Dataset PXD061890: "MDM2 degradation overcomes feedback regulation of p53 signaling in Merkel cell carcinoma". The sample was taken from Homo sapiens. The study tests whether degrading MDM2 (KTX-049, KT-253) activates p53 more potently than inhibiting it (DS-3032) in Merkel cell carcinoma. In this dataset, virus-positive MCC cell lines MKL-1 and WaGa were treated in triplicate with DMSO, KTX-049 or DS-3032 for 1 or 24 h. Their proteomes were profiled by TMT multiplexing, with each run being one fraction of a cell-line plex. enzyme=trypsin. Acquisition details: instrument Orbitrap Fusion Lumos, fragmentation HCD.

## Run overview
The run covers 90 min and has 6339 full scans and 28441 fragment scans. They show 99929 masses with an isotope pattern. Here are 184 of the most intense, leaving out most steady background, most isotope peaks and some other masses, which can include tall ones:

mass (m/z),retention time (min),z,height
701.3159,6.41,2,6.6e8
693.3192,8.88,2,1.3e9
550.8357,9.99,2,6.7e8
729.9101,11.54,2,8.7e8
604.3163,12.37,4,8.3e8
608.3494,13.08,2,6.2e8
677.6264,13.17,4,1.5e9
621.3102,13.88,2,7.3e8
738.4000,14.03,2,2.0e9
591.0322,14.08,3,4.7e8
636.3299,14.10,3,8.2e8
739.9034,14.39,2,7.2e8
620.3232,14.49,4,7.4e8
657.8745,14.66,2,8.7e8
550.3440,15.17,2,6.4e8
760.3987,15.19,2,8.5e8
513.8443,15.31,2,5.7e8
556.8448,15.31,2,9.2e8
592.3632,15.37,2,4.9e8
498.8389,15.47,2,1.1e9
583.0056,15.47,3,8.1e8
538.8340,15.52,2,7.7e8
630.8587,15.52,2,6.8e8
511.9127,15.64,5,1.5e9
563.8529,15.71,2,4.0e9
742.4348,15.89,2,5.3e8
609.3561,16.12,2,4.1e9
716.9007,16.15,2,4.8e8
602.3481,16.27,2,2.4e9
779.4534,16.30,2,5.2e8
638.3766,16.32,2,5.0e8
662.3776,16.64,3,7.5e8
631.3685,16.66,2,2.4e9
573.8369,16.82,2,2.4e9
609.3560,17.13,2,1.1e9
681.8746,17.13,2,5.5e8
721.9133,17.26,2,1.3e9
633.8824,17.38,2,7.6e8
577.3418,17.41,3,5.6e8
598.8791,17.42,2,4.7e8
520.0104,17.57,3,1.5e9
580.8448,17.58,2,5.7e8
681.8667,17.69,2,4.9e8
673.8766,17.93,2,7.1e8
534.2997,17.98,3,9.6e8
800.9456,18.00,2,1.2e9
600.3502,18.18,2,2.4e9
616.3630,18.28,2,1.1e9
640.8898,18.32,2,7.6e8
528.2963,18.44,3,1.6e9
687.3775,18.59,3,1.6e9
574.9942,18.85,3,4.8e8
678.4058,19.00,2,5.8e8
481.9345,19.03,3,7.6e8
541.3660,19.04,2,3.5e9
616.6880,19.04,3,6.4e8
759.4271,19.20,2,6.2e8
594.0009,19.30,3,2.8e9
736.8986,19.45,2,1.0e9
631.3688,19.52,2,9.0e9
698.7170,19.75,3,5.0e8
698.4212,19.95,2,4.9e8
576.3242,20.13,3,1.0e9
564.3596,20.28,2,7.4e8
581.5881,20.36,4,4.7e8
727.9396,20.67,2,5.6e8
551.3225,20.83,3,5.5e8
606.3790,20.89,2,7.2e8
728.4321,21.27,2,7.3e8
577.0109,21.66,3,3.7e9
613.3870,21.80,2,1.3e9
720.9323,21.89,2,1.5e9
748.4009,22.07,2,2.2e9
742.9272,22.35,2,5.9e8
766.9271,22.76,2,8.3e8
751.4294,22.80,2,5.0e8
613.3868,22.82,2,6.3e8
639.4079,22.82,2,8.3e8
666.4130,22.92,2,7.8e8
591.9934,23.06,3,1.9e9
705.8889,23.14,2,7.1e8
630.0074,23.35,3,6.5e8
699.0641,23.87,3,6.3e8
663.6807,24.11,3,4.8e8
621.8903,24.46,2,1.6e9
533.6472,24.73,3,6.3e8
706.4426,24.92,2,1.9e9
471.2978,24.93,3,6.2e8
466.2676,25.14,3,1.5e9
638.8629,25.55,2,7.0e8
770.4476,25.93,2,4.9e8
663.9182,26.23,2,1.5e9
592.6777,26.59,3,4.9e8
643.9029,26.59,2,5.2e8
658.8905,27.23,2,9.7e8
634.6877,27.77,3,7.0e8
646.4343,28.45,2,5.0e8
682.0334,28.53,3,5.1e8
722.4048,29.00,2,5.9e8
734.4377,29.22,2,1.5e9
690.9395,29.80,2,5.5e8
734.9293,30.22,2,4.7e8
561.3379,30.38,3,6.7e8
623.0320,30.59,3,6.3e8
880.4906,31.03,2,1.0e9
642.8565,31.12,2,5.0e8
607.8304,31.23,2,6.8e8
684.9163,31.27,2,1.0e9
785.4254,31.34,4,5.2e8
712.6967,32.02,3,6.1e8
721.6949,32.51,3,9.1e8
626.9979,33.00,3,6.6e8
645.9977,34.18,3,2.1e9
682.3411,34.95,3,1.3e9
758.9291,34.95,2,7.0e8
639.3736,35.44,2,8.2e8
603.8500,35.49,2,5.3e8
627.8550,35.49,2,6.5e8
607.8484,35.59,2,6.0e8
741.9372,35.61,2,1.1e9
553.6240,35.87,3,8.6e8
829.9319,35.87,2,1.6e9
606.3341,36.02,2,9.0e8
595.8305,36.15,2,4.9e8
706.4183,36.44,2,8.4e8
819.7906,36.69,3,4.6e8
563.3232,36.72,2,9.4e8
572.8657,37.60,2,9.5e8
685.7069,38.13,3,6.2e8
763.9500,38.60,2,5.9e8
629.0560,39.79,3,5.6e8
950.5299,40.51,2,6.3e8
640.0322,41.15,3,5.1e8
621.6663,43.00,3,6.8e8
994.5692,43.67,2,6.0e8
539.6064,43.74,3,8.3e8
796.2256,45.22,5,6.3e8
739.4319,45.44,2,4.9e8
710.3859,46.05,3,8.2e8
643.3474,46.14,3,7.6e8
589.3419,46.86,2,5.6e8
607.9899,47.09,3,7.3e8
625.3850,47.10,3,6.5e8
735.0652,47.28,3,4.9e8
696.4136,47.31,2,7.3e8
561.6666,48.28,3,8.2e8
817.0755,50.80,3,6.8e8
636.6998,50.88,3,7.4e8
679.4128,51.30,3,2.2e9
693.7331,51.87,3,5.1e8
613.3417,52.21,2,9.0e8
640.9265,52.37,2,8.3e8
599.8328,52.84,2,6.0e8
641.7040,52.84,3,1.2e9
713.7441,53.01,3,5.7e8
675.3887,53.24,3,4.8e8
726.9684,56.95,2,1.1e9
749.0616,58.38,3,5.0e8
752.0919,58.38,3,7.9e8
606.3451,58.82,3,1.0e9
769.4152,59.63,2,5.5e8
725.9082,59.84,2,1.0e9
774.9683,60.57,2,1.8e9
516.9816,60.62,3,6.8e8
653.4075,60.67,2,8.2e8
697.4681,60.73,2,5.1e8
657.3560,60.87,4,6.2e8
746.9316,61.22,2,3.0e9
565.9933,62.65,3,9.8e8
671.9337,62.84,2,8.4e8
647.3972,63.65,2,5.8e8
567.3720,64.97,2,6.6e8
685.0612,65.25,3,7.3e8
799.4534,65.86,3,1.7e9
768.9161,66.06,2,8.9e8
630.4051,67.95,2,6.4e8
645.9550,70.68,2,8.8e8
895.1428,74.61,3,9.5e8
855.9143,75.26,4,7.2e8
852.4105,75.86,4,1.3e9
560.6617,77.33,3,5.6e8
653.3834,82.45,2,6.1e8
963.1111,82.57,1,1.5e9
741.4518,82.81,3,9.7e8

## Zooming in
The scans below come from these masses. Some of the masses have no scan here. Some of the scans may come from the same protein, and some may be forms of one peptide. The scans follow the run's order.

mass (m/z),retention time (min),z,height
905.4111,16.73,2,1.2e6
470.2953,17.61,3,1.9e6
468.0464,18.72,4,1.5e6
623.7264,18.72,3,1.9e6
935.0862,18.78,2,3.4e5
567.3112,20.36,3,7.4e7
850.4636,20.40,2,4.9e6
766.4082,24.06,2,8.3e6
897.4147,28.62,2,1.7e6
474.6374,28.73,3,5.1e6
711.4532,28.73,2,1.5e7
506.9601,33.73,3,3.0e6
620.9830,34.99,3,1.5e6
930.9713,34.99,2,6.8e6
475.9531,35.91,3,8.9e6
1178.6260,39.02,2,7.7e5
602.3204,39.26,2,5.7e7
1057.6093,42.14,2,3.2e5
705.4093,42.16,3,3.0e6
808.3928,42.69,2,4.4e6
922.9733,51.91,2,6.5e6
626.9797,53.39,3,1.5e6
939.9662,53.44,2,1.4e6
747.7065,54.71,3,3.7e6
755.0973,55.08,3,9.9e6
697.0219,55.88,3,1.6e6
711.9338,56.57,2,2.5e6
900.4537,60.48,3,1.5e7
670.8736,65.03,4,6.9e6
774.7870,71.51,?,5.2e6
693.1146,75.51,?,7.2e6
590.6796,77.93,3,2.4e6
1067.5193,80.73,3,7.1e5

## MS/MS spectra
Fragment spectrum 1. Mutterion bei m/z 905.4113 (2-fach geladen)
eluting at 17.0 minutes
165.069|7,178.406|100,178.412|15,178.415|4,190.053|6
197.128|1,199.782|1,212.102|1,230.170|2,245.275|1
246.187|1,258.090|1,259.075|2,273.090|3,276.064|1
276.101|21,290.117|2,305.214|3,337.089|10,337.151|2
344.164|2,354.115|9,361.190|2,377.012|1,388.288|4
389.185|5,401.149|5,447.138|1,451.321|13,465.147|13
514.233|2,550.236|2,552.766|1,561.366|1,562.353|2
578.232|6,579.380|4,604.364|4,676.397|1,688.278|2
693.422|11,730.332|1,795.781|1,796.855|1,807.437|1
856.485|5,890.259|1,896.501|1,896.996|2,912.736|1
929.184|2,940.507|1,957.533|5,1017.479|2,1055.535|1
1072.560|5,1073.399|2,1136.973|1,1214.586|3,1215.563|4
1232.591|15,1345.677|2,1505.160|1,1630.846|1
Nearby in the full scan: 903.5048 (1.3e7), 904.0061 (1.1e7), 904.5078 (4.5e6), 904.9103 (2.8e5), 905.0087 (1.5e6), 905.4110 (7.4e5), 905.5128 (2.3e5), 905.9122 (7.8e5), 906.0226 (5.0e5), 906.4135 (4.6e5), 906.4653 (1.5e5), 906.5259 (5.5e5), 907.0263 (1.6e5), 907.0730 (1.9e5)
Proposed peptide: (+42.01)-M(+15.99)M(+15.99)QIC(+57.02)DTYNQK(+304.21)
Estimated confidence: 99%
Source protein: Mid1-interacting protein 1 (MID1IP1, Q9NPA3)
Explained peaks: 1232.591: y7, 465.147: b3, 451.321: y1, 693.422: y3, 337.089: b2, 190.053: b1, 578.232: b4, 1072.560: y6, 856.485: y4, 401.149: b3-64, 957.533: y5, 389.185: internal M(+15.99)QI, 579.380: y2, 1215.563: y7-17, 1214.586: y7-18, 305.214: intact tag, 273.090: b2-64, 514.233: b4-64, 562.353: y2-17, 550.236: a4, 1345.677: y8, 1055.535: y6-17, 940.507: y5-17, 676.397: y3-17, 447.138: b3-18, 561.366: y2-18

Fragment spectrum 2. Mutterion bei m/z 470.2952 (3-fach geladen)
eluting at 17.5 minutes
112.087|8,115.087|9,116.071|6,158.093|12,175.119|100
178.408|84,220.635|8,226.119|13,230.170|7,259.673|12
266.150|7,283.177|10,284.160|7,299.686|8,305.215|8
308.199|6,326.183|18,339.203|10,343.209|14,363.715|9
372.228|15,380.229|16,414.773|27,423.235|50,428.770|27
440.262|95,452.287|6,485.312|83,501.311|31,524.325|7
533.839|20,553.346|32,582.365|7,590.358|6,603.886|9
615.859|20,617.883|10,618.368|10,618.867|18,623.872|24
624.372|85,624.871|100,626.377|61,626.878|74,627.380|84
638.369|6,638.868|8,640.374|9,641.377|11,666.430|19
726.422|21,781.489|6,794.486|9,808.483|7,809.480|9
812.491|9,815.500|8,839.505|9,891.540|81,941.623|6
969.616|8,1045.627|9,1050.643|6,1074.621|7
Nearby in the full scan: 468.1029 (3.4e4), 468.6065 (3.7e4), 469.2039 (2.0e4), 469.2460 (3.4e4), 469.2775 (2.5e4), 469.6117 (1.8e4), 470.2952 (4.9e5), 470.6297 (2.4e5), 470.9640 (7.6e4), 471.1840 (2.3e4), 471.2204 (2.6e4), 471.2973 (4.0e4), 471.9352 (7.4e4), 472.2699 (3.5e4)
Proposed peptide: (+304.21)-GRPQLLPPAR
Estimated confidence: 99%
Source protein: Zinc finger CCHC domain-containing protein 3 (ZCCHC3, Q9NUD5)
Explained peaks: 175.119: y1, 440.262: y4, 485.312: b6^2, 891.540: y8, 423.235: y4-17, 553.346: y5, 501.311: b2-17, 428.770: b5^2, 726.422: b4-17, 533.839: b7^2, 666.430: y6, 326.183: y3-17, 372.228: b4^2, 343.209: y3, 226.119: internal PQ, 259.673: b2^2, 158.093: y1-17, 339.203: internal PQL, 617.883: b9^2, 839.505: b5-17, 363.715: b4-17^2, 794.486: y7, 969.616: b6, 220.635: y4^2, 112.087: immonium R-17, 299.686: b3-17^2, 305.215: intact tag, 582.365: b8^2, 266.150: internal PPA, 524.325: y9^2, 308.199: b3^2, 941.623: a6, 452.287: internal PQLL

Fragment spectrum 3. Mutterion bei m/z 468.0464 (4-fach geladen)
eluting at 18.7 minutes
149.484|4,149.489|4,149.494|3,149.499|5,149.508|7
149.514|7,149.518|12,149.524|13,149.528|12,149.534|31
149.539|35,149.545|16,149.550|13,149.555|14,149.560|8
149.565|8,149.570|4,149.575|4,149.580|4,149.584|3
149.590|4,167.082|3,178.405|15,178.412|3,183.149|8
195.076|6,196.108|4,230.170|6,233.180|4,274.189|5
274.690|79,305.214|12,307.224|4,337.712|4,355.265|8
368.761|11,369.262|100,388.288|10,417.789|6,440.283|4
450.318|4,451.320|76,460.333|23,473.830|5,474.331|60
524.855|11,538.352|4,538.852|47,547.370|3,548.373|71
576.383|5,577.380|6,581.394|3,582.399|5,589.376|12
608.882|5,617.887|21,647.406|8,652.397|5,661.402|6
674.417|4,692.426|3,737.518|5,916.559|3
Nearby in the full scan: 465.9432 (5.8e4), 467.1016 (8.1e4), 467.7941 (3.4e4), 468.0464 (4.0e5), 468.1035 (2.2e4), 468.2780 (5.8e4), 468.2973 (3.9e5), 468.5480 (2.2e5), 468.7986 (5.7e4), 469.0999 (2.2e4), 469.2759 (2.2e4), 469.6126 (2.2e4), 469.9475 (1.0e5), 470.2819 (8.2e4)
Proposed peptide: (+304.21)-K(+304.21)PIETGSPK(+304.21)
Estimated confidence: 99%
Source protein: Serine/arginine-rich splicing factor 11 (SRSF11, Q05519)
Explained peaks: 369.262: b1^2, 274.690: y2^2, 451.320: y1, 548.373: y2, 474.331: b3^2, 538.852: b4^2, 617.887: b6^2, 589.376: b5^2, 305.214: intact tag, 661.402: b7^2, 417.789: b2^2, 608.882: b6-18^2, 737.518: b1, 652.397: b7-18^2, 674.417: y4-18, 337.712: y4-18^2, 692.426: y4

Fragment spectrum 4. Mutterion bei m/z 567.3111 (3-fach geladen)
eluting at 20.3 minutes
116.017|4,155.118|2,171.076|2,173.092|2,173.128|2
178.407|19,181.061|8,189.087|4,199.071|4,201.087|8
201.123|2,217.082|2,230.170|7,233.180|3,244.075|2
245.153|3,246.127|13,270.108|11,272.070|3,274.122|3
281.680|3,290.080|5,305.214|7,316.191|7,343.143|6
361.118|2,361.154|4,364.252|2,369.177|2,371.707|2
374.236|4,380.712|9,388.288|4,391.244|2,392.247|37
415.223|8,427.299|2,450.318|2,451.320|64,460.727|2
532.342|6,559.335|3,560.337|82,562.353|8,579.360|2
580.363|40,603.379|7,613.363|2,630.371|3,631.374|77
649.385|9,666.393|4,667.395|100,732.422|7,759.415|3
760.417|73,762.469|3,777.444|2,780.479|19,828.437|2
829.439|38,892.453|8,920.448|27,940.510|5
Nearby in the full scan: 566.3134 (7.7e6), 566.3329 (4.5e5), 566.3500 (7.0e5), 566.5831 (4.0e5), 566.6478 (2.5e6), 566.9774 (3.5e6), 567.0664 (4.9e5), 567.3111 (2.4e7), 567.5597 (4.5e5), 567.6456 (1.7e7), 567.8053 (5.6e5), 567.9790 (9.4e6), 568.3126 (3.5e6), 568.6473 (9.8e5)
Proposed peptide: (+304.21)-SPAAEC(+57.02)LSEK(+304.21)
Estimated confidence: 99%
Source protein: Heat shock protein 75 kDa, mitochondrial (TRAP1, Q12931)
Explained peaks: 667.395: y3, 560.337: b3, 631.374: b4, 760.417: b5, 451.320: y1, 580.363: y2, 392.247: b1, 920.448: b6, 780.479: y4, 246.127: internal C(+57.02)L-28, 649.385: y3-18, 201.087: internal AE, 892.453: a6, 562.353: y2-18, 732.422: a5, 305.214: intact tag, 603.379: a4, 532.342: a3, 343.143: internal C(+57.02)LS-18, 290.080: internal EC(+57.02), 940.510: y5, 199.071: internal SE-18, 361.154: internal C(+57.02)LS, 189.087: internal SE-28, 274.122: internal C(+57.02)L, 272.070: internal EC(+57.02)-18, 281.680: y2-18^2, 762.469: y4-18, 217.082: internal SE, 369.177: internal PAAE, 361.118: internal AEC(+57.02), 201.123: internal LS, 613.363: b4-18, 364.252: a1, 173.128: internal LS-28, 173.092: internal AE-28

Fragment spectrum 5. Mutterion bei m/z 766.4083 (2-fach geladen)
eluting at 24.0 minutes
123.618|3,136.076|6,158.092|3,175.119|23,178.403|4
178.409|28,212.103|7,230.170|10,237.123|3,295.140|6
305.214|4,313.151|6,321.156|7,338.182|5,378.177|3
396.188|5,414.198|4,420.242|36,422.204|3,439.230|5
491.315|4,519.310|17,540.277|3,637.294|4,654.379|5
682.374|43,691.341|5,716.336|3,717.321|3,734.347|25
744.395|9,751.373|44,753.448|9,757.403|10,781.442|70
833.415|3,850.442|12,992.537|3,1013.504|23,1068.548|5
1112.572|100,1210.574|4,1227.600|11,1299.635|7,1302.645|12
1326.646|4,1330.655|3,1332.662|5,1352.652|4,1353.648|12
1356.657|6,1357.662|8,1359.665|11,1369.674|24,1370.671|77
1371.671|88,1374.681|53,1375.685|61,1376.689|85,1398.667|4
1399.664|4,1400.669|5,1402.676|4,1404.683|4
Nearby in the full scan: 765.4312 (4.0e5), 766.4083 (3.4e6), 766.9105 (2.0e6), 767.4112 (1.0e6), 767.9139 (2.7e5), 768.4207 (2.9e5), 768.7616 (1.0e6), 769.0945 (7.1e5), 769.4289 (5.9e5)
Proposed peptide: (+304.21)-DVYVPNTTYR
Estimated confidence: 99%
Source protein: Dedicator of cytokinesis protein 7 (DOCK7, Q96N67)
Explained peaks: 1112.572: y9, 781.442: b4, 751.373: y6, 682.374: b3, 420.242: b1, 734.347: y6-17, 1013.504: y8, 175.119: y1, 519.310: b2, 850.442: y7, 757.403: precursor-18^2, 753.448: a4, 321.156: y2-17, 212.103: internal PN, 313.151: internal PNT, 295.140: internal PNT-18, 136.076: immonium Y, 654.379: a3, 338.182: y2, 439.230: y3, 414.198: internal PNTT, 637.294: y5-17, 491.315: a2, 305.214: intact tag, 540.277: y4, 992.537: b6, 158.092: y1-17, 833.415: y7-17, 422.204: y3-17

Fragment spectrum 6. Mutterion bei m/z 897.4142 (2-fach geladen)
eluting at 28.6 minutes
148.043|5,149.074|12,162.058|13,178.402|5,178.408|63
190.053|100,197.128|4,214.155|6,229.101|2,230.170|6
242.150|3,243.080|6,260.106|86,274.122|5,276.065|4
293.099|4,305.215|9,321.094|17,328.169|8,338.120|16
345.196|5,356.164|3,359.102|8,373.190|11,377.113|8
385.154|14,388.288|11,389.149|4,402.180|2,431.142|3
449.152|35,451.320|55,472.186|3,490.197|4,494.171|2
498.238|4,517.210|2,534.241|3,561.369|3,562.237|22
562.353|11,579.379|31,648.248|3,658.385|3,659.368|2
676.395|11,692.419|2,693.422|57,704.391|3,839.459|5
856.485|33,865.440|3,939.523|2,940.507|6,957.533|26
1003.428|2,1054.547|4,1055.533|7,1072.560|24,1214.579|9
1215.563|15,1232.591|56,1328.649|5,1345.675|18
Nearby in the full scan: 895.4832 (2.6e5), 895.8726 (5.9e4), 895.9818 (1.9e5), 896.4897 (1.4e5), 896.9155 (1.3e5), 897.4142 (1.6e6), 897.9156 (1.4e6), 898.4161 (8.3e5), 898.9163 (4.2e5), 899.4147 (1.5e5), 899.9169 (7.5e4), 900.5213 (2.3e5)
Against scan 1, this peptide measures about 15.99 Da lighter. The peaks in common include that scan's y1, y2, y3, y4, y5, y6, y7 and y8. Shifted by that mass: scan 1's b2 to 321.094, b3 to 449.152, b4 to 562.237.
Proposed peptide: (+42.01)-M(+15.99)MQIC(+57.02)DTYNQK(+304.21)
Estimated confidence: 98%
Source protein: Mid1-interacting protein 1 (MID1IP1, Q9NPA3)
Explained peaks: 190.053: b1, 260.106: internal MQ, 693.422: y3, 1232.591: y7, 451.320: y1, 449.152: b3, 856.485: y4, 579.379: y2, 957.533: y5, 1072.560: y6, 562.237: b4, 1345.675: y8, 321.094: b2, 1215.563: y7-17, 385.154: b3-64, 162.058: a1, 373.190: internal MQI, 676.395: y3-17, 562.353: y2-17, 305.215: intact tag, 1214.579: y7-18, 377.113: internal C(+57.02)DT, 359.102: internal C(+57.02)DT-18, 1055.533: y6-17, 940.507: y5-17, 214.155: internal QI-28, 1328.649: y8-17, 839.459: y4-17, 274.122: internal IC(+57.02), 276.065: internal C(+57.02)D, 498.238: b4-64, 1054.547: y6-18, 293.099: a2, 490.197: internal IC(+57.02)DT, 389.149: internal IC(+57.02)D, 431.142: b3-18, 561.369: y2-18, 534.241: a4, 242.150: internal QI, 517.210: internal QIC(+57.02)D, 939.523: y5-18, 402.180: internal QIC(+57.02)

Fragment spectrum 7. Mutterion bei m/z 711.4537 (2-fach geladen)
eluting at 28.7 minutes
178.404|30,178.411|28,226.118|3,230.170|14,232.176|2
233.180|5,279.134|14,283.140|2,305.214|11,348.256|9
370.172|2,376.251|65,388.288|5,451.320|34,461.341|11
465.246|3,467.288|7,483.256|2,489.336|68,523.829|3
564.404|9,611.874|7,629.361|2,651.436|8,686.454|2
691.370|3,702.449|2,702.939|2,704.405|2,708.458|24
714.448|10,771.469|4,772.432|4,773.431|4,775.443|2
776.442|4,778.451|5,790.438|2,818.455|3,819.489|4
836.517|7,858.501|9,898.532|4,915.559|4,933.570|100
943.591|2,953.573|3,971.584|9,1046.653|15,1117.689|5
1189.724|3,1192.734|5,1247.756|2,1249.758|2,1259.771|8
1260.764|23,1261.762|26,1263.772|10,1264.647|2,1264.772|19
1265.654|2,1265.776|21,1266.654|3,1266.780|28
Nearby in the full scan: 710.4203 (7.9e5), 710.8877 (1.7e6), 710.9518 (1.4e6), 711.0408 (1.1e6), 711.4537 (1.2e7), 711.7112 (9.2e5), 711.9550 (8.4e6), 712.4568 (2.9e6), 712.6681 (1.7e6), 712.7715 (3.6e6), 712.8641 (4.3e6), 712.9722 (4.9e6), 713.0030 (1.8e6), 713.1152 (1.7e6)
Proposed peptide: (+304.21)-ALPQGSIK(+304.21)
Estimated confidence: 99%
Source protein: Unconventional myosin-XIX (MYO19, Q96H55)
Explained peaks: 933.570: y6, 489.336: b2, 376.251: b1, 451.320: y1, 708.458: y4, 1046.653: y7, 461.341: a2, 305.214: intact tag, 714.448: b4, 858.501: b6, 348.256: a1, 971.584: b7, 564.404: y2, 651.436: y3, 836.517: y5, 467.288: y6^2, 819.489: y5-17, 915.559: y6-18, 771.469: b5, 953.573: b7-18, 523.829: y7^2, 226.118: internal PQ, 702.449: precursor-18^2, 702.939: precursor-17^2, 943.591: a7, 283.140: internal PQG, 686.454: a4, 483.256: internal PQGSI, 370.172: internal PQGS

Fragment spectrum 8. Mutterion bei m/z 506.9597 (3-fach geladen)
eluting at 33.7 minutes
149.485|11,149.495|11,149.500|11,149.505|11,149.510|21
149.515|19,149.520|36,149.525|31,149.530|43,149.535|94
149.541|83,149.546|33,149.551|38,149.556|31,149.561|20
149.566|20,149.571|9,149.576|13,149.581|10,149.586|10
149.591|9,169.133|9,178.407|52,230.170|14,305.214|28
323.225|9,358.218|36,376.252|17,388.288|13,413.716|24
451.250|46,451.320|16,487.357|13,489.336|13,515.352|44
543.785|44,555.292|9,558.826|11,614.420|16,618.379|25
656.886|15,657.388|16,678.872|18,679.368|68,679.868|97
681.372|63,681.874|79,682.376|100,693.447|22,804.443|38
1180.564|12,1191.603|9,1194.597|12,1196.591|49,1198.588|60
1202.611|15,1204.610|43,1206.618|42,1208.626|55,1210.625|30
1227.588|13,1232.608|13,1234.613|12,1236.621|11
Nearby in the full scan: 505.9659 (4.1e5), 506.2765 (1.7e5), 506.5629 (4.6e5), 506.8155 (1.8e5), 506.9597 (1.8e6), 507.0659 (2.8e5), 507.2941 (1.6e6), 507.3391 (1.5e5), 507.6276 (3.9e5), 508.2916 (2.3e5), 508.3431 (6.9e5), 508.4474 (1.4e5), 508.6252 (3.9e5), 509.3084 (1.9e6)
Proposed peptide: (+304.21)-AIEADIEK(+304.21) plus a sodium ion in place of a proton (+21.982 Da), site not determined
Estimated confidence: 40%
Source protein: 5'-nucleotidase domain-containing protein 3 (NT5DC3, Q86UY8), if the peptide is right
Explained peaks: 451.250: y5^2, 305.214: intact tag, 618.379: b3, 693.447: y3, 376.252: b1, 451.320: y1, 489.336: b2

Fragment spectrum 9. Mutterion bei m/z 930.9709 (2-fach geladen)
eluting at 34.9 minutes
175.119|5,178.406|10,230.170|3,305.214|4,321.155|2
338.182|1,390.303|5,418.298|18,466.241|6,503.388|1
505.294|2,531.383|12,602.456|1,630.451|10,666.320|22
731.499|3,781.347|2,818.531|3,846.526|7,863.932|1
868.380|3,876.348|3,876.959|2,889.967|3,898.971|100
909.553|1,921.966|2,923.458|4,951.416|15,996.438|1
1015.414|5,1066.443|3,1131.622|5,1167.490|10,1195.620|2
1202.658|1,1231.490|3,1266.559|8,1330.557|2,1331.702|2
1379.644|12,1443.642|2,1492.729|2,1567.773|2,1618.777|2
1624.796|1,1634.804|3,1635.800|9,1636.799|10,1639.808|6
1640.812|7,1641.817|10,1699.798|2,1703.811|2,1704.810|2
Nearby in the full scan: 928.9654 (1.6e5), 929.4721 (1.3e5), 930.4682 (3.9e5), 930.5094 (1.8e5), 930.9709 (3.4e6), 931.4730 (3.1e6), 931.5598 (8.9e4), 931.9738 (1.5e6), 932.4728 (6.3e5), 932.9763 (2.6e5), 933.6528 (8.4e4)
Proposed peptide: (+304.21)-LLVTDM(+15.99)SDAEQYR
Estimated confidence: 99%
Source protein: Histone acetyltransferase type B catalytic subunit (HAT1, O14929)
Explained peaks: 898.971: precursor-64^2, 666.320: y5, 418.298: b1, 951.416: y8-64, 531.383: b2, 1379.644: y12-64, 1167.490: y10-64, 630.451: b3, 1266.559: y11-64, 846.526: b5, 466.241: y3, 1015.414: y8, 390.303: a1, 1131.622: b8-64, 175.119: y1, 305.214: intact tag, 868.380: y7, 818.531: a5, 731.499: b4, 1231.490: y10, 1066.443: y9-64, 1443.642: y12, 781.347: y6, 1195.620: b8, 1330.557: y11, 921.966: precursor-18^2, 1331.702: b10-64, 321.155: y2-17, 503.388: a2, 602.456: a3, 1202.658: b9-64, 338.182: y2

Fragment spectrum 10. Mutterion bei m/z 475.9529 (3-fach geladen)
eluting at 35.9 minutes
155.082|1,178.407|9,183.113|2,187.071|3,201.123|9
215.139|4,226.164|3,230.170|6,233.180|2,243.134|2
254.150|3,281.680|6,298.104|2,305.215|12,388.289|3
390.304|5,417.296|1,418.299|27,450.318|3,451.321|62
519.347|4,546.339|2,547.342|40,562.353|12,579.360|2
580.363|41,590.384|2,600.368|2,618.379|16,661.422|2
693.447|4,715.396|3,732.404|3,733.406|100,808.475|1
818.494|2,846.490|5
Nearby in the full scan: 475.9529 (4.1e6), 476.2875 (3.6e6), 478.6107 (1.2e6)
Proposed peptide: (+304.21)-LEADLEK(+304.21)
Estimated confidence: 60%
Other candidates: (+304.21)-IEADIEK(+304.21) 35%
Mass alone cannot separate the I and L versions.
Source protein: 5'-nucleotidase domain-containing protein 3 (NT5DC3, Q86UY8) (or a close relative)
Explained peaks for the leading candidate: 733.406: b4, 451.321: y1, 580.363: y2, 547.342: b2, 418.299: b1, 618.379: b3, 562.353: y2-18, 305.215: intact tag, 281.680: y2-18^2, 390.304: a1, 846.490: b5, 693.447: y3, 215.139: internal LE-28, 519.347: a2, 226.164: y1^2, 187.071: internal AD, 715.396: b4-18, 590.384: a3, 243.134: internal LE, 818.494: a5, 600.368: b3-18, 808.475: y4

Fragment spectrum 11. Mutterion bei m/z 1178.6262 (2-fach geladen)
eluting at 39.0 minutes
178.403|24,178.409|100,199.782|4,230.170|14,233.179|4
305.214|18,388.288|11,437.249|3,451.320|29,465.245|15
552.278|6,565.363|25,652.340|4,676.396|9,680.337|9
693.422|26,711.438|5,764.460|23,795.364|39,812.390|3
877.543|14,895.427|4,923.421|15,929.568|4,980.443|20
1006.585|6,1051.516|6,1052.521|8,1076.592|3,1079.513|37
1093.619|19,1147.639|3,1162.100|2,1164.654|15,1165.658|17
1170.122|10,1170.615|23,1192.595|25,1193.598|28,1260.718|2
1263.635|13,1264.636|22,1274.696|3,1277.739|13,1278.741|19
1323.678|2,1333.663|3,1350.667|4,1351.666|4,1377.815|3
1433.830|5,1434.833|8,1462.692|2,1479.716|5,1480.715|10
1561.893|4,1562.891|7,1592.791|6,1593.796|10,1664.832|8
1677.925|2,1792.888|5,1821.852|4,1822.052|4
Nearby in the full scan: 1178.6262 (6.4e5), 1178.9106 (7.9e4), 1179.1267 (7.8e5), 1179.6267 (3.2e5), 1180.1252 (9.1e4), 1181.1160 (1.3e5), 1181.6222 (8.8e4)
Proposed peptide: (+304.21)-C(+57.02)SQDQGVLASELAQNK(+304.21)
Estimated confidence: 99%
Source protein: Coiled-coil domain-containing protein 86 (CCDC86, Q9H6F5)
Explained peaks: 795.364: b4, 1079.513: b7, 451.320: y1, 1193.598: b8 M+1, 693.422: y3, 565.363: y2, 1192.595: b8, 1170.615: precursor-17^2 M+1, 764.460: y4, 980.443: b6, 1278.741: y9 M+1, 1093.619: y7, 305.214: intact tag, 1165.658: y8 M+1, 1164.654: y8, 465.245: b1, 923.421: b5, 877.543: y5, 1277.739: y9, 1263.635: b9, 1593.796: b12 M+1, 1170.122: precursor-17^2, 680.337: b3, 676.396: y3-17, 1434.833: y11 M+1, 1052.521: a7 M+1, 1562.891: y12 M+1, 552.278: b2, 1051.516: a7, 1006.585: y6, 1592.791: b12, 1433.830: y11, 1479.716: b11, 895.427: a5, 652.340: a3, 1561.893: y12, 1351.666: b10 M+1, 1350.667: b10, 1076.592: y7-17, 437.249: a1, 1147.639: y8-17, 1260.718: y9-17, 1462.692: b11-17

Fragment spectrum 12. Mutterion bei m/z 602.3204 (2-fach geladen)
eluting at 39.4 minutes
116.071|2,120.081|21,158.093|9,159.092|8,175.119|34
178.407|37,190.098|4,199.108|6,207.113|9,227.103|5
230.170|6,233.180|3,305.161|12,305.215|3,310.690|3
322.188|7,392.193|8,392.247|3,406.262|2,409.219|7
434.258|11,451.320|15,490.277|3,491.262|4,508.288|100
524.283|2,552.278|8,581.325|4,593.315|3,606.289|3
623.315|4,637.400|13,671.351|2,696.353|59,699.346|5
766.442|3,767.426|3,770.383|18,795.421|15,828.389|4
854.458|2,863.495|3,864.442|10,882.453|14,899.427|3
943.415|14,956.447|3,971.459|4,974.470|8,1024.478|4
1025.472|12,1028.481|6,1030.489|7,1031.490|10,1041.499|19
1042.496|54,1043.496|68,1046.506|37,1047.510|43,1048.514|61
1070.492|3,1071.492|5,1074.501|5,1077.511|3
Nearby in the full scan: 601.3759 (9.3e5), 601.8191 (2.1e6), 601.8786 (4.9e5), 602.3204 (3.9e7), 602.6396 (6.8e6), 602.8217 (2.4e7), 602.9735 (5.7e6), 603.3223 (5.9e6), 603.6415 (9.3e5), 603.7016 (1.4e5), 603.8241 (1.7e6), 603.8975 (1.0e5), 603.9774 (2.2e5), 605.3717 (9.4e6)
Proposed peptide: (+304.21)-EFDVSFR
Estimated confidence: 99%
Source protein: Zinc finger CCHC domain-containing protein 3 (ZCCHC3, Q9NUD5)
Explained peaks: 508.288: y4, 696.353: b3, 175.119: y1, 120.081: immonium F, 770.383: y6, 795.421: b4, 882.453: b5, 305.161: y2-17, 434.258: b1, 864.442: b5-18, 158.093: y1-17, 392.193: y3-17, 409.219: y3, 322.188: y2, 581.325: b2, 623.315: y5, 491.262: y4-17, 490.277: y4-18, 767.426: a4, 606.289: y5-17, 593.315: precursor-18^2, 305.215: intact tag, 406.262: a1, 854.458: a5
Further peaks fit a co-eluting peptide: (+304.21)-SC(+57.02)FEDPEWK(+304.21), 3+, precursor 602.64. Ions: 451.320: y1, 552.278: b2, 637.400: y2, 699.346: b3, 766.442: y3, 828.389: b4, 863.495: y4, 943.415: b5

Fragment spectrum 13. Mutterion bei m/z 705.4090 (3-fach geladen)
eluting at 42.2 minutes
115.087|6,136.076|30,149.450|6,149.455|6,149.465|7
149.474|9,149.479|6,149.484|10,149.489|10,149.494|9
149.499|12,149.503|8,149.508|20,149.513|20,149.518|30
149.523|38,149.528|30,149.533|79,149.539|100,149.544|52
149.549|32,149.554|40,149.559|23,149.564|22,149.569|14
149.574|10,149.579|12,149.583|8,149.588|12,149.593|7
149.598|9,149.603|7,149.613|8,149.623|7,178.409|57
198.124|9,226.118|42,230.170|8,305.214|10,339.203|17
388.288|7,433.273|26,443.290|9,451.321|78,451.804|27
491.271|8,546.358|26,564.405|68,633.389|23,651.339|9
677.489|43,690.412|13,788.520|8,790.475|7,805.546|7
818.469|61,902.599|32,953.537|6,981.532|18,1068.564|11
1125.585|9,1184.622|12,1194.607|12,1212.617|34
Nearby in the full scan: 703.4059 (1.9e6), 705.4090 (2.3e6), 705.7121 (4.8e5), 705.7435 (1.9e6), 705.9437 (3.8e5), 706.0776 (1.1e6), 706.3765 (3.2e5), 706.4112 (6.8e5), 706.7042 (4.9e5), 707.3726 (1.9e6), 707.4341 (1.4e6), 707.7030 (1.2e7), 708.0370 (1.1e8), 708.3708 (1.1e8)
Proposed peptide: (+304.21)-QISGQYSGSPQLLK(+304.21)
Estimated confidence: 99%
Source protein: Dedicator of cytokinesis protein 7 (DOCK7, Q96N67)
Explained peaks: 451.321: y1, 564.405: y2, 818.469: b5, 677.489: y3, 1212.617: b9, 902.599: y5, 136.076: immonium Y, 451.804: y5^2, 433.273: b1, 546.358: b2, 633.389: b3, 981.532: b6, 339.203: internal PQL, 690.412: b4, 1184.622: a9, 1194.607: b9-18, 1068.564: b7, 305.214: intact tag, 443.290: y5-17^2, 1125.585: b8, 788.520: y4-17, 790.475: a5, 805.546: y4, 953.537: a6

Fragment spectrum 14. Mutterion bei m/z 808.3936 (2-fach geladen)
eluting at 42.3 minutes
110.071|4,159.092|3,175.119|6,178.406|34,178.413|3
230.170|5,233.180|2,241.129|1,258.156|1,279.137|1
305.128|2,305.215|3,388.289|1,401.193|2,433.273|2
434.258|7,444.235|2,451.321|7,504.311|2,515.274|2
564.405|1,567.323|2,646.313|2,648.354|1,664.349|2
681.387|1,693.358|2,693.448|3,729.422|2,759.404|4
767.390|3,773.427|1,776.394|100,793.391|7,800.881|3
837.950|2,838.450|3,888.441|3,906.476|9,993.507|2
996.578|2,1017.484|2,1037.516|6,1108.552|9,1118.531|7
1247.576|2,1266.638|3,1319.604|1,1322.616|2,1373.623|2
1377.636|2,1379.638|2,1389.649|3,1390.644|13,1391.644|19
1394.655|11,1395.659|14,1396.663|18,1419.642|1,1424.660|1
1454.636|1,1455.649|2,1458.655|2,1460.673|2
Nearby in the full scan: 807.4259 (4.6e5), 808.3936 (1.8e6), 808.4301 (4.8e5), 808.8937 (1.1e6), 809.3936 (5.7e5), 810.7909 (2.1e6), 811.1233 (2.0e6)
Proposed peptide: (+304.21)-ETEELMAWM(+15.99)R
Estimated confidence: 90%
Source protein: Heat shock protein 75 kDa, mitochondrial (TRAP1, Q12931)
Explained peaks: 776.394: precursor-64^2, 1108.552: b7, 906.476: b5, 1118.531: y9-64, 793.391: b4, 434.258: b1, 1037.516: b6, 175.119: y1, 305.215: intact tag, 159.092: immonium W, 888.441: y7-64, 515.274: y4-64, 646.313: y5-64, 305.128: y2-17, 444.235: y3-64, 664.349: b3, 1017.484: y8-64, 258.156: y2-64

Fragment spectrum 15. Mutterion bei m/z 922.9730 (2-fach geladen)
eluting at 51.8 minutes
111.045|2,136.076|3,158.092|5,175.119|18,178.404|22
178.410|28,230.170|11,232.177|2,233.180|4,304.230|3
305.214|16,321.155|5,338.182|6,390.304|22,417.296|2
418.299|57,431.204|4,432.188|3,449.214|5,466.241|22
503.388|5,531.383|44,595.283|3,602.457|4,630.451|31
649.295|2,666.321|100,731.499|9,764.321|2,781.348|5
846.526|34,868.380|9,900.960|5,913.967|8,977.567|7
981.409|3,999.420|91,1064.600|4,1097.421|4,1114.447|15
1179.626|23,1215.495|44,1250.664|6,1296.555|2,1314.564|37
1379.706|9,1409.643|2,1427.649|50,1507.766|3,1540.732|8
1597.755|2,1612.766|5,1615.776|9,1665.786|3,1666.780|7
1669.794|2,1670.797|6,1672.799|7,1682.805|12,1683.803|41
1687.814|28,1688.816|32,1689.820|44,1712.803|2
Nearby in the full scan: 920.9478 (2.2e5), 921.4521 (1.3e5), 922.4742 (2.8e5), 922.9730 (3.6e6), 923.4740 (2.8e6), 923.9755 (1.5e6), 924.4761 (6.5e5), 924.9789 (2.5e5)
Compared with scan 9, the neutral mass is about 16.00 Da lighter. Recurring here: that scan's b4, b5, y1, y2, y3, y5, y6 and y7. Shifted by that mass: scan 9's b8 to 1179.626, y8 to 999.420, y10 to 1215.495, y11 to 1314.564, y12 to 1427.649.
Proposed peptide: (+304.21)-LLVTDMSDAEQYR
Estimated confidence: 99%
Source protein: Histone acetyltransferase type B catalytic subunit (HAT1, O14929)
Explained peaks: 666.321: y5, 999.420: y8, 418.299: b1, 1427.649: y12, 1215.495: y10, 531.383: b2, 1314.564: y11, 846.526: b5, 630.451: b3, 1179.626: b8, 466.241: y3, 390.304: a1, 175.119: y1, 305.214: intact tag, 1114.447: y9, 1379.706: b10, 731.499: b4, 868.380: y7, 913.967: precursor-18^2, 977.567: b6, 338.182: y2, 1250.664: b9, 321.155: y2-17, 781.348: y6, 158.092: y1-17, 449.214: y3-17, 503.388: a2, 1064.600: b7, 1097.421: y9-17, 602.457: a3, 1507.766: b11, 595.283: y4, 981.409: y8-18, 136.076: immonium Y, 764.321: y6-17, 1296.555: y11-18, 649.295: y5-17, 1409.643: y12-18

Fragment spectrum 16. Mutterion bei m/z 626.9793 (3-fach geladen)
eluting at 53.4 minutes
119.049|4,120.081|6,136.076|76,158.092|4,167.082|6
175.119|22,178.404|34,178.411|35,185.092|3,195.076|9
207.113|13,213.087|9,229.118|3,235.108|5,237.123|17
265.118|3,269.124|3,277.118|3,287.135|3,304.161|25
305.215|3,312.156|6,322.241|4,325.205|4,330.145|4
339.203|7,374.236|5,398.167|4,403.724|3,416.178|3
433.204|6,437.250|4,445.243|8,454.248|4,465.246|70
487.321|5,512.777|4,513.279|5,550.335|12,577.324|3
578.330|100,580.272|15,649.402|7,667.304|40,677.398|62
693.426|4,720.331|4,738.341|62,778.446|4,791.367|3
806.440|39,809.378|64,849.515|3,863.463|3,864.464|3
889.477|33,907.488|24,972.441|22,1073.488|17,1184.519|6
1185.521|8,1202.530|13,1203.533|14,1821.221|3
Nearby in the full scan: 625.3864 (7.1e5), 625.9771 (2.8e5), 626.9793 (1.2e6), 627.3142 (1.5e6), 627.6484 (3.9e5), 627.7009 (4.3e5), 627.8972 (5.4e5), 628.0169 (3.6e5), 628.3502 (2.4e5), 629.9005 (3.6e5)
Proposed peptide: (+304.21)-C(+57.02)LVETYAASFEER
Estimated confidence: 99%
Source protein: tRNA:m(4)X modification enzyme TRM13 homolog (TRMT13, Q9NUP7)
Explained peaks: 578.330: b2, 136.076: immonium Y, 465.246: b1, 809.378: y7, 677.398: b3, 738.341: y6, 667.304: y5, 806.440: b4, 889.477: b5-18, 304.161: y2, 907.488: b5, 175.119: y1, 972.441: y8, 237.123: internal TY-28, 1073.488: y9, 580.272: y4, 1203.533: y10 M+1, 207.113: internal YA-28, 1202.530: y10, 550.335: a2, 1185.521: y10-18 M+1, 649.402: a3, 1184.519: y10-18, 433.204: y3, 120.081: immonium F, 235.108: internal YA, 720.331: y6-18, 778.446: a4, 158.092: y1-17, 437.250: a1, 287.135: y2-17, 791.367: y7-18, 416.178: y3-17, 229.118: internal VE, 277.118: internal FE, 265.118: internal TY, 305.215: intact tag

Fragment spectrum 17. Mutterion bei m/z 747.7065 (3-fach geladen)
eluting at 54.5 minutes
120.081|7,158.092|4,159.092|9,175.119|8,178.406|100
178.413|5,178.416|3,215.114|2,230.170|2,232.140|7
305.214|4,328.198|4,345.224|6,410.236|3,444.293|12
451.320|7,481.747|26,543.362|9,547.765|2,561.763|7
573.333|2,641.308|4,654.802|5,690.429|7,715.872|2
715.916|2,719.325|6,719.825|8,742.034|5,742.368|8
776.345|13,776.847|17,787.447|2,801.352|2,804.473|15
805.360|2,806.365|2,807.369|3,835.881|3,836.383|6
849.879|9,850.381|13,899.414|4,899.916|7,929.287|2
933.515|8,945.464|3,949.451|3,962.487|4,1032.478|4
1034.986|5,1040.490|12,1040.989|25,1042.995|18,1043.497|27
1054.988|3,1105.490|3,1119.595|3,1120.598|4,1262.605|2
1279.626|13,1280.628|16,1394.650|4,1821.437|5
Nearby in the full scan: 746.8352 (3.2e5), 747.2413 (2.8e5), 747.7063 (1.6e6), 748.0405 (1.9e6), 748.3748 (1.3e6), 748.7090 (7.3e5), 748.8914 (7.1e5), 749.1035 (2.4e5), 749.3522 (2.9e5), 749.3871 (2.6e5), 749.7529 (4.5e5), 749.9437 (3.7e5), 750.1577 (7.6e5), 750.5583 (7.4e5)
Proposed peptide: (+304.21)-REQEDC(+57.02)WENFVVLGR
Estimated confidence: 99%
Source protein: Zinc finger CCHC domain-containing protein 3 (ZCCHC3, Q9NUD5)
Explained peaks: 481.747: b5^2, 776.847: b9^2 M+1, 1280.628: y10 M+1, 804.473: y7, 850.381: b10^2 M+1, 776.345: b9^2, 1279.626: y10, 444.293: y4, 159.092: immonium W, 543.362: y5, 849.879: b10^2, 175.119: y1, 933.515: y8, 742.368: precursor-17^3 M+1, 719.825: b8^2 M+1, 690.429: y6, 120.081: immonium F, 899.916: b11^2 M+1, 232.140: y2, 561.763: b6^2, 345.224: y3, 719.325: b8^2, 654.802: b7^2, 742.034: precursor-17^3, 899.414: b11^2, 328.198: y3-17, 158.092: y1-17, 1394.650: y11, 1120.598: y9 M+1, 962.487: b5, 305.214: intact tag, 1119.595: y9, 945.464: b5-17, 1105.490: b6-17, 215.114: y2-17, 787.447: y7-17, 573.333: b2-17, 1262.605: y10-17

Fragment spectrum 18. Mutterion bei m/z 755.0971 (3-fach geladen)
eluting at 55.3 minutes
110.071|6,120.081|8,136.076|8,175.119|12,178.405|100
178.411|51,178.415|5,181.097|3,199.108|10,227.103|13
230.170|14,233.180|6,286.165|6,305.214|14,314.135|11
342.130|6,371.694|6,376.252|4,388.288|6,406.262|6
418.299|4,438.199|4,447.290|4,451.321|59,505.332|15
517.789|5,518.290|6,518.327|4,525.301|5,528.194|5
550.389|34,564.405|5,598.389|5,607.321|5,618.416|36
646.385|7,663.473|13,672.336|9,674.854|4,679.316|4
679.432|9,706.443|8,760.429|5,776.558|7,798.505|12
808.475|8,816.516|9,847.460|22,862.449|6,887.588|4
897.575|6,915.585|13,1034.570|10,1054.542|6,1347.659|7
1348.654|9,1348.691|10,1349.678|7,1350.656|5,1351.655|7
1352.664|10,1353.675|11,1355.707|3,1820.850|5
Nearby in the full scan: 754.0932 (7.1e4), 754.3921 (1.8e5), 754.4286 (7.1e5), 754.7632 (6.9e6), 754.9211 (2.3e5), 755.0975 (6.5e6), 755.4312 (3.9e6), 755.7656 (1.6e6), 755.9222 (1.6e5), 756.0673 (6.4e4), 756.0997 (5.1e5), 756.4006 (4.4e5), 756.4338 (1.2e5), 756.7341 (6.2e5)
Proposed peptide: (+304.21)-AAAQNSPEDEGLLIVK(+304.21)
Estimated confidence: 99%
Source protein: Zinc finger protein 165 (ZNF165, P49910)
Explained peaks: 451.321: y1, 550.389: y2, 847.460: b6, 305.214: intact tag, 663.473: y3, 314.135: internal SPE, 776.558: y4, 646.385: b4, 342.130: internal PED, 760.429: b5, 528.194: internal PEDEG, 376.252: b1, 447.290: b2, 518.327: b3
Further peaks fit a co-eluting peptide: (+304.21)-TVLPTVPESPEEEVK(+304.21), 3+, precursor 754.76. Ions: 505.332: b2, 618.416: b3, 679.432: y3, 808.475: y4, 816.516: b5, 915.585: b6, 1034.570: y6

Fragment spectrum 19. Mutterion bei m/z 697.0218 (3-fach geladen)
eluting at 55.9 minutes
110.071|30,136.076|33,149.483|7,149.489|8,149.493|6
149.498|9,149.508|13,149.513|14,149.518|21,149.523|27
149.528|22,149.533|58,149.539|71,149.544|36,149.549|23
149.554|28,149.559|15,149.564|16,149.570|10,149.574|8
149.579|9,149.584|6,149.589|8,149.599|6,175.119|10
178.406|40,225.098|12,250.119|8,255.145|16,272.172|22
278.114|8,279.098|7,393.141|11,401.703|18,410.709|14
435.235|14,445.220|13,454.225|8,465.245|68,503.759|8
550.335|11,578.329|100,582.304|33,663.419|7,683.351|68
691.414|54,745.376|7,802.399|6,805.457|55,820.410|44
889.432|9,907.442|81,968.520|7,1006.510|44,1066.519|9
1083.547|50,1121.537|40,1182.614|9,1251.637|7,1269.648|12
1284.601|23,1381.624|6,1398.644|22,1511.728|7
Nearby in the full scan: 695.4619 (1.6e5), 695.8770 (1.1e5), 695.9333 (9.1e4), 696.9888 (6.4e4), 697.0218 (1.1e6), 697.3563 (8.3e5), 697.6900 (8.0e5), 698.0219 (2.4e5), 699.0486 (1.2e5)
Proposed peptide: (+304.21)-C(+57.02)LLNYDVSHTFYPR
Estimated confidence: 99%
Source protein: 5'-nucleotidase domain-containing protein 3 (NT5DC3, Q86UY8)
Explained peaks: 578.329: b2, 907.442: y7, 683.351: y5, 465.245: b1, 805.457: b4, 691.414: b3, 1083.547: b6, 1006.510: y8, 820.410: y6, 1121.537: y9, 136.076: immonium Y, 582.304: y4, 110.071: immonium H, 1284.601: y10, 272.172: y2, 1398.644: y11, 401.703: y6-18^2, 255.145: y2-17, 410.709: y6^2, 435.235: y3, 445.220: y7-18^2, 225.098: internal SH, 1269.648: b8, 393.141: internal NYD, 550.335: a2, 175.119: y1, 1066.519: b6-17, 889.432: y7-18, 1182.614: b7, 454.225: y7^2, 503.759: y8^2, 250.119: internal NY-28, 278.114: internal NY, 1511.728: y12, 745.376: b10-18^2, 279.098: internal YD, 663.419: a3, 968.520: b5, 1251.637: b8-18, 802.399: y6-18, 1381.624: y11-17

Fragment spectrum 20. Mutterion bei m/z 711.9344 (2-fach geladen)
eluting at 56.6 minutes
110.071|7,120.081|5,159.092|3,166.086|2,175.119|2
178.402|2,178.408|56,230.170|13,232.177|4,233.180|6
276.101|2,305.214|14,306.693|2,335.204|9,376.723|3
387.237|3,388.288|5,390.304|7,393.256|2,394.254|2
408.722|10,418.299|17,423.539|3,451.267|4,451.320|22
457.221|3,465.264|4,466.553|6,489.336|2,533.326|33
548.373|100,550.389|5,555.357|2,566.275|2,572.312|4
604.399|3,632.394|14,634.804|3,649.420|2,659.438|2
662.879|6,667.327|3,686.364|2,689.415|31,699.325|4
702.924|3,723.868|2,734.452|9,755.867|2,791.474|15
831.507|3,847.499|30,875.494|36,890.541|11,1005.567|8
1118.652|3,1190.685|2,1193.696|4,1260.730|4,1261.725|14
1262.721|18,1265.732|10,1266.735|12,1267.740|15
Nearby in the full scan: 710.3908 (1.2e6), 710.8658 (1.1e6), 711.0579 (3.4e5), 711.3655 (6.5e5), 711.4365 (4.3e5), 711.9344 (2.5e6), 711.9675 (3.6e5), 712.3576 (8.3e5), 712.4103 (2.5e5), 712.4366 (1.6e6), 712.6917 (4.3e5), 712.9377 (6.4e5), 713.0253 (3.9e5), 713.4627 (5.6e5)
Proposed peptide: (+304.21)-LDVGWPK(+304.21)
Estimated confidence: 99%
Source protein: NHL repeat-containing protein 3 (NHLRC3, Q5JS37)
Explained peaks: 548.373: y2, 875.494: b5, 533.326: b2, 689.415: b4, 847.499: a5, 451.320: y1, 418.299: b1, 791.474: y4, 632.394: b3, 305.214: intact tag, 890.541: y5, 734.452: y3, 1005.567: y6, 390.304: a1, 159.092: immonium W, 702.924: precursor-18^2, 604.399: a3

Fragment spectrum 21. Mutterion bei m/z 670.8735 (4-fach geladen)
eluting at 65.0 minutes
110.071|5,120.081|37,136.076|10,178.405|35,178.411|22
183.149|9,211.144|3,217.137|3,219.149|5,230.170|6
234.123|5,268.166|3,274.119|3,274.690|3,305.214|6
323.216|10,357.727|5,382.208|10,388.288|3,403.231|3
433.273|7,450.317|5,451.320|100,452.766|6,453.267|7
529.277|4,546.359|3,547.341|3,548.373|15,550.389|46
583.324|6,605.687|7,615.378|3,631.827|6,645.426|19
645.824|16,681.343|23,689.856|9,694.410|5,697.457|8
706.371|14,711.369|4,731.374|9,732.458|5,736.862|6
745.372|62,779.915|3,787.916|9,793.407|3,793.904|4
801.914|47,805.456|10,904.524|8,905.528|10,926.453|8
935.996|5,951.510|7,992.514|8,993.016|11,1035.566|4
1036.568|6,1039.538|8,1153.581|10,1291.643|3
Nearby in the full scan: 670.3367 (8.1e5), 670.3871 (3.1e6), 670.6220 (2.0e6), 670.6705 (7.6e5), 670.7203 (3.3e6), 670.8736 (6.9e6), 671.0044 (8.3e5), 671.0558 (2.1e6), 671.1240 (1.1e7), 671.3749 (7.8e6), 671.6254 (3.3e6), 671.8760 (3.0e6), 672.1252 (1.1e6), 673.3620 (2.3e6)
Proposed peptide: (+304.21)-QASDYGINHAQLPLGNFVK(+304.21)
Estimated confidence: 99%
Source protein: tRNA methyltransferase 10 homolog A (TRMT10A, Q8TBZ6)
Explained peaks: 451.320: y1, 745.372: b11^2, 801.914: b12^2, 550.389: y2, 120.081: immonium F, 681.343: b10^2, 645.824: b9^2, 706.371: b4, 993.016: b16^2 M+1, 136.076: immonium Y, 1153.581: b8, 382.208: internal PLGN, 183.149: internal LP-28, 926.453: b6, 992.514: b16^2, 697.457: y3, 1039.538: b7, 433.273: b1, 1036.568: y16-18^2, 305.214: intact tag, 736.862: b11-17^2, 110.071: immonium H, 529.277: internal PLGNF, 793.904: b12-17^2 M+1, 211.144: internal LP, 793.407: b12-17^2, 268.166: internal PLG

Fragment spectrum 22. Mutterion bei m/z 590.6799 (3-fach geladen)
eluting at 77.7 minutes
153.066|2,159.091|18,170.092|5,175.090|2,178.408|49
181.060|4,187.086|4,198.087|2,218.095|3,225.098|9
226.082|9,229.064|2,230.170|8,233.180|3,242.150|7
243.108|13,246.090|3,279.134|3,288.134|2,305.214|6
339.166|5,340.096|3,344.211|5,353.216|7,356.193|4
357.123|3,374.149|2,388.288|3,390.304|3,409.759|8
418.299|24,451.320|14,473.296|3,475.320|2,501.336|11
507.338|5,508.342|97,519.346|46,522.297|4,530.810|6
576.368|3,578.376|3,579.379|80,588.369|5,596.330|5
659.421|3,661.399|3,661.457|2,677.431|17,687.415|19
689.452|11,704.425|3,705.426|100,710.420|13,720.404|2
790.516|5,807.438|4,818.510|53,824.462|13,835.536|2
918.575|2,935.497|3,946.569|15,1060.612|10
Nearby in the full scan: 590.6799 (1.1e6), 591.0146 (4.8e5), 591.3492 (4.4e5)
Proposed peptide: (+304.21)-LTWLQNMAGK(+304.21)
Estimated confidence: 99%
Source protein: Dedicator of cytokinesis protein 7 (DOCK7, Q96N67) (or a close relative)
Explained peaks: 705.426: b3, 508.342: y2, 579.379: y3, 818.510: b4, 519.346: b2, 418.299: b1, 687.415: b3-18, 159.091: immonium W, 677.431: a3, 946.569: b5, 451.320: y1, 710.420: y4, 243.108: internal QN, 824.462: y5, 501.336: b2-18, 1060.612: b6, 242.150: internal LQ, 305.214: intact tag, 790.516: a4, 807.438: y5-17, 356.193: internal LQN, 390.304: a1, 218.095: internal NM-28, 246.090: internal NM, 935.497: y6-17, 374.149: internal QNM, 918.575: a5, 288.134: internal TW

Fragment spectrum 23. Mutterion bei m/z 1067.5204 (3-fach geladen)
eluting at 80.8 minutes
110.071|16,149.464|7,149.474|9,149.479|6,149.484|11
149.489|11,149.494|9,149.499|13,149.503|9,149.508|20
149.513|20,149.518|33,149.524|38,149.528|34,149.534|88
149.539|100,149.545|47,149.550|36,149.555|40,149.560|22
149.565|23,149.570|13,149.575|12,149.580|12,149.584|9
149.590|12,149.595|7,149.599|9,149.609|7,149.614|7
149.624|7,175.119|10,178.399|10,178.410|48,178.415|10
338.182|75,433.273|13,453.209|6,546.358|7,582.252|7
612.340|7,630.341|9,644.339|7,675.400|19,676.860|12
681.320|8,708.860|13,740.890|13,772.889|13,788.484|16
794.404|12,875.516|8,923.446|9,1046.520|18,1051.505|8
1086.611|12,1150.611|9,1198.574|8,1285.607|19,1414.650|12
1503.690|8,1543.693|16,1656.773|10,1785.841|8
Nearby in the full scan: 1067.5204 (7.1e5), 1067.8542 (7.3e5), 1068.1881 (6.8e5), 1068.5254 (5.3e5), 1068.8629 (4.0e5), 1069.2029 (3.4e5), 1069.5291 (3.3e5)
Proposed peptide: (+304.21)-QIEISM(+15.99)QHEQLEESFQELVEDYR
Estimated confidence: 99%
Source protein: Histone acetyltransferase type B catalytic subunit (HAT1, O14929)
Explained peaks: 338.182: y2, 675.400: b3, 1285.607: y10, 110.071: immonium H, 788.484: b4, 1543.693: y12, 772.889: b10^2, 433.273: b1, 708.860: b9^2, 1414.650: y11, 1086.611: b7-64, 794.404: y6, 1656.773: y13, 175.119: y1, 923.446: y7, 1150.611: b7, 681.320: y5, 1198.574: y9, 875.516: b5, 1051.505: y8, 644.339: b8^2, 582.252: y4, 546.358: b2, 453.209: y3

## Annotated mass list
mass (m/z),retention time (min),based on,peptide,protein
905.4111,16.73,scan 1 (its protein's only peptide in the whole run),(+42.01)-M(+15.99)M(+15.99)QIC(+57.02)DTYNQK(+304.21),MID1IP1 (rests on one peptide)
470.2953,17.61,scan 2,(+304.21)-GRPQLLPPAR,ZCCHC3
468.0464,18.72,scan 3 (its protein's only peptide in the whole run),(+304.21)-K(+304.21)PIETGSPK(+304.21),SRSF11 (rests on one peptide)
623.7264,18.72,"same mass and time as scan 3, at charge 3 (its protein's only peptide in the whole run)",(+304.21)-K(+304.21)PIETGSPK(+304.21),SRSF11 (rests on one peptide)
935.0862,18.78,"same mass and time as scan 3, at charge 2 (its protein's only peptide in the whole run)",(+304.21)-K(+304.21)PIETGSPK(+304.21),SRSF11 (rests on one peptide)
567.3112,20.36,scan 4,(+304.21)-SPAAEC(+57.02)LSEK(+304.21),TRAP1
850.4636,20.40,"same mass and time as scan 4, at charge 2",(+304.21)-SPAAEC(+57.02)LSEK(+304.21),TRAP1
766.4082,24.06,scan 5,(+304.21)-DVYVPNTTYR,DOCK7
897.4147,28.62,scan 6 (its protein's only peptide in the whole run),(+42.01)-M(+15.99)MQIC(+57.02)DTYNQK(+304.21),MID1IP1 (rests on one peptide)
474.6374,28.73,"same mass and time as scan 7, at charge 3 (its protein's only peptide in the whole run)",(+304.21)-ALPQGSIK(+304.21),MYO19 (rests on one peptide)
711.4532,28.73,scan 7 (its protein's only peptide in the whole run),(+304.21)-ALPQGSIK(+304.21),MYO19 (rests on one peptide)
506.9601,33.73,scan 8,(+304.21)-AIEADIEK(+304.21) with a sodium ion in place of a proton (+21.982 Da); the site is not settled (only a guess),"NT5DC3, if the peptide is right"
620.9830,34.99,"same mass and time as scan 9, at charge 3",(+304.21)-LLVTDM(+15.99)SDAEQYR,HAT1
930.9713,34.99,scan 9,(+304.21)-LLVTDM(+15.99)SDAEQYR,HAT1
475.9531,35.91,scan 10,(+304.21)-LEADLEK(+304.21) (I or L uncertain),NT5DC3 (or a close relative)
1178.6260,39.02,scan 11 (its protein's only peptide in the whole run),(+304.21)-C(+57.02)SQDQGVLASELAQNK(+304.21),CCDC86 (rests on one peptide)
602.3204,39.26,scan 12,(+304.21)-EFDVSFR,ZCCHC3
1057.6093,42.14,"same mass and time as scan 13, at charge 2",(+304.21)-QISGQYSGSPQLLK(+304.21),DOCK7
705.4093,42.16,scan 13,(+304.21)-QISGQYSGSPQLLK(+304.21),DOCK7
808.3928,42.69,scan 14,(+304.21)-ETEELMAWM(+15.99)R,TRAP1
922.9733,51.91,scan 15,(+304.21)-LLVTDMSDAEQYR,HAT1
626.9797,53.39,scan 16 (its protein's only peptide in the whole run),(+304.21)-C(+57.02)LVETYAASFEER,TRMT13 (rests on one peptide)
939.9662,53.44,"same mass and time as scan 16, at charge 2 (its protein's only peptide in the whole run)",(+304.21)-C(+57.02)LVETYAASFEER,TRMT13 (rests on one peptide)
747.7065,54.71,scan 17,(+304.21)-REQEDC(+57.02)WENFVVLGR,ZCCHC3
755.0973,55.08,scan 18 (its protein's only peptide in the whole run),(+304.21)-AAAQNSPEDEGLLIVK(+304.21),ZNF165 (rests on one peptide)
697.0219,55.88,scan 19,(+304.21)-C(+57.02)LLNYDVSHTFYPR,NT5DC3
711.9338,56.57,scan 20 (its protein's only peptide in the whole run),(+304.21)-LDVGWPK(+304.21),NHLRC3 (rests on one peptide)
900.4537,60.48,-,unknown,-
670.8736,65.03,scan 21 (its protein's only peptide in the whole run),(+304.21)-QASDYGINHAQLPLGNFVK(+304.21),TRMT10A (rests on one peptide)
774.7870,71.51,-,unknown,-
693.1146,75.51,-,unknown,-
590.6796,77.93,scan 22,(+304.21)-LTWLQNMAGK(+304.21),DOCK7 (or a close relative)
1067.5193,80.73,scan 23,(+304.21)-QIEISM(+15.99)QHEQLEESFQELVEDYR,HAT1

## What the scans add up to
- Scans 2, 12 and 17: 3 peptides of Zinc finger CCHC domain-containing protein 3 (ZCCHC3, Q9NUD5). These scans cover residues 14-23, 211-217 and 233-247 of its 403 residues.
- Scans 4 and 14: 2 peptides of Heat shock protein 75 kDa, mitochondrial (TRAP1, Q12931). These scans cover residues 568-587 of its 704 residues.
- Scans 5, 13 and 22: 3 peptides of Dedicator of cytokinesis protein 7 (DOCK7, Q96N67). These scans cover residues 22-35, 552-561 and 1688-1697 of its 2140 residues. 1 of the peptides could also come from a close relative.
- Scans 9, 15 and 23: 2 peptides of Histone acetyltransferase type B catalytic subunit (HAT1, O14929). These scans cover residues 337-349 and 388-410 of its 419 residues.
- Scans 10 and 19: 2 peptides of 5'-nucleotidase domain-containing protein 3 (NT5DC3, Q86UY8). These scans cover residues 267-273 and 506-519 of its 548 residues. 1 of the peptides could also come from a close relative. Scan 8 may belong here too.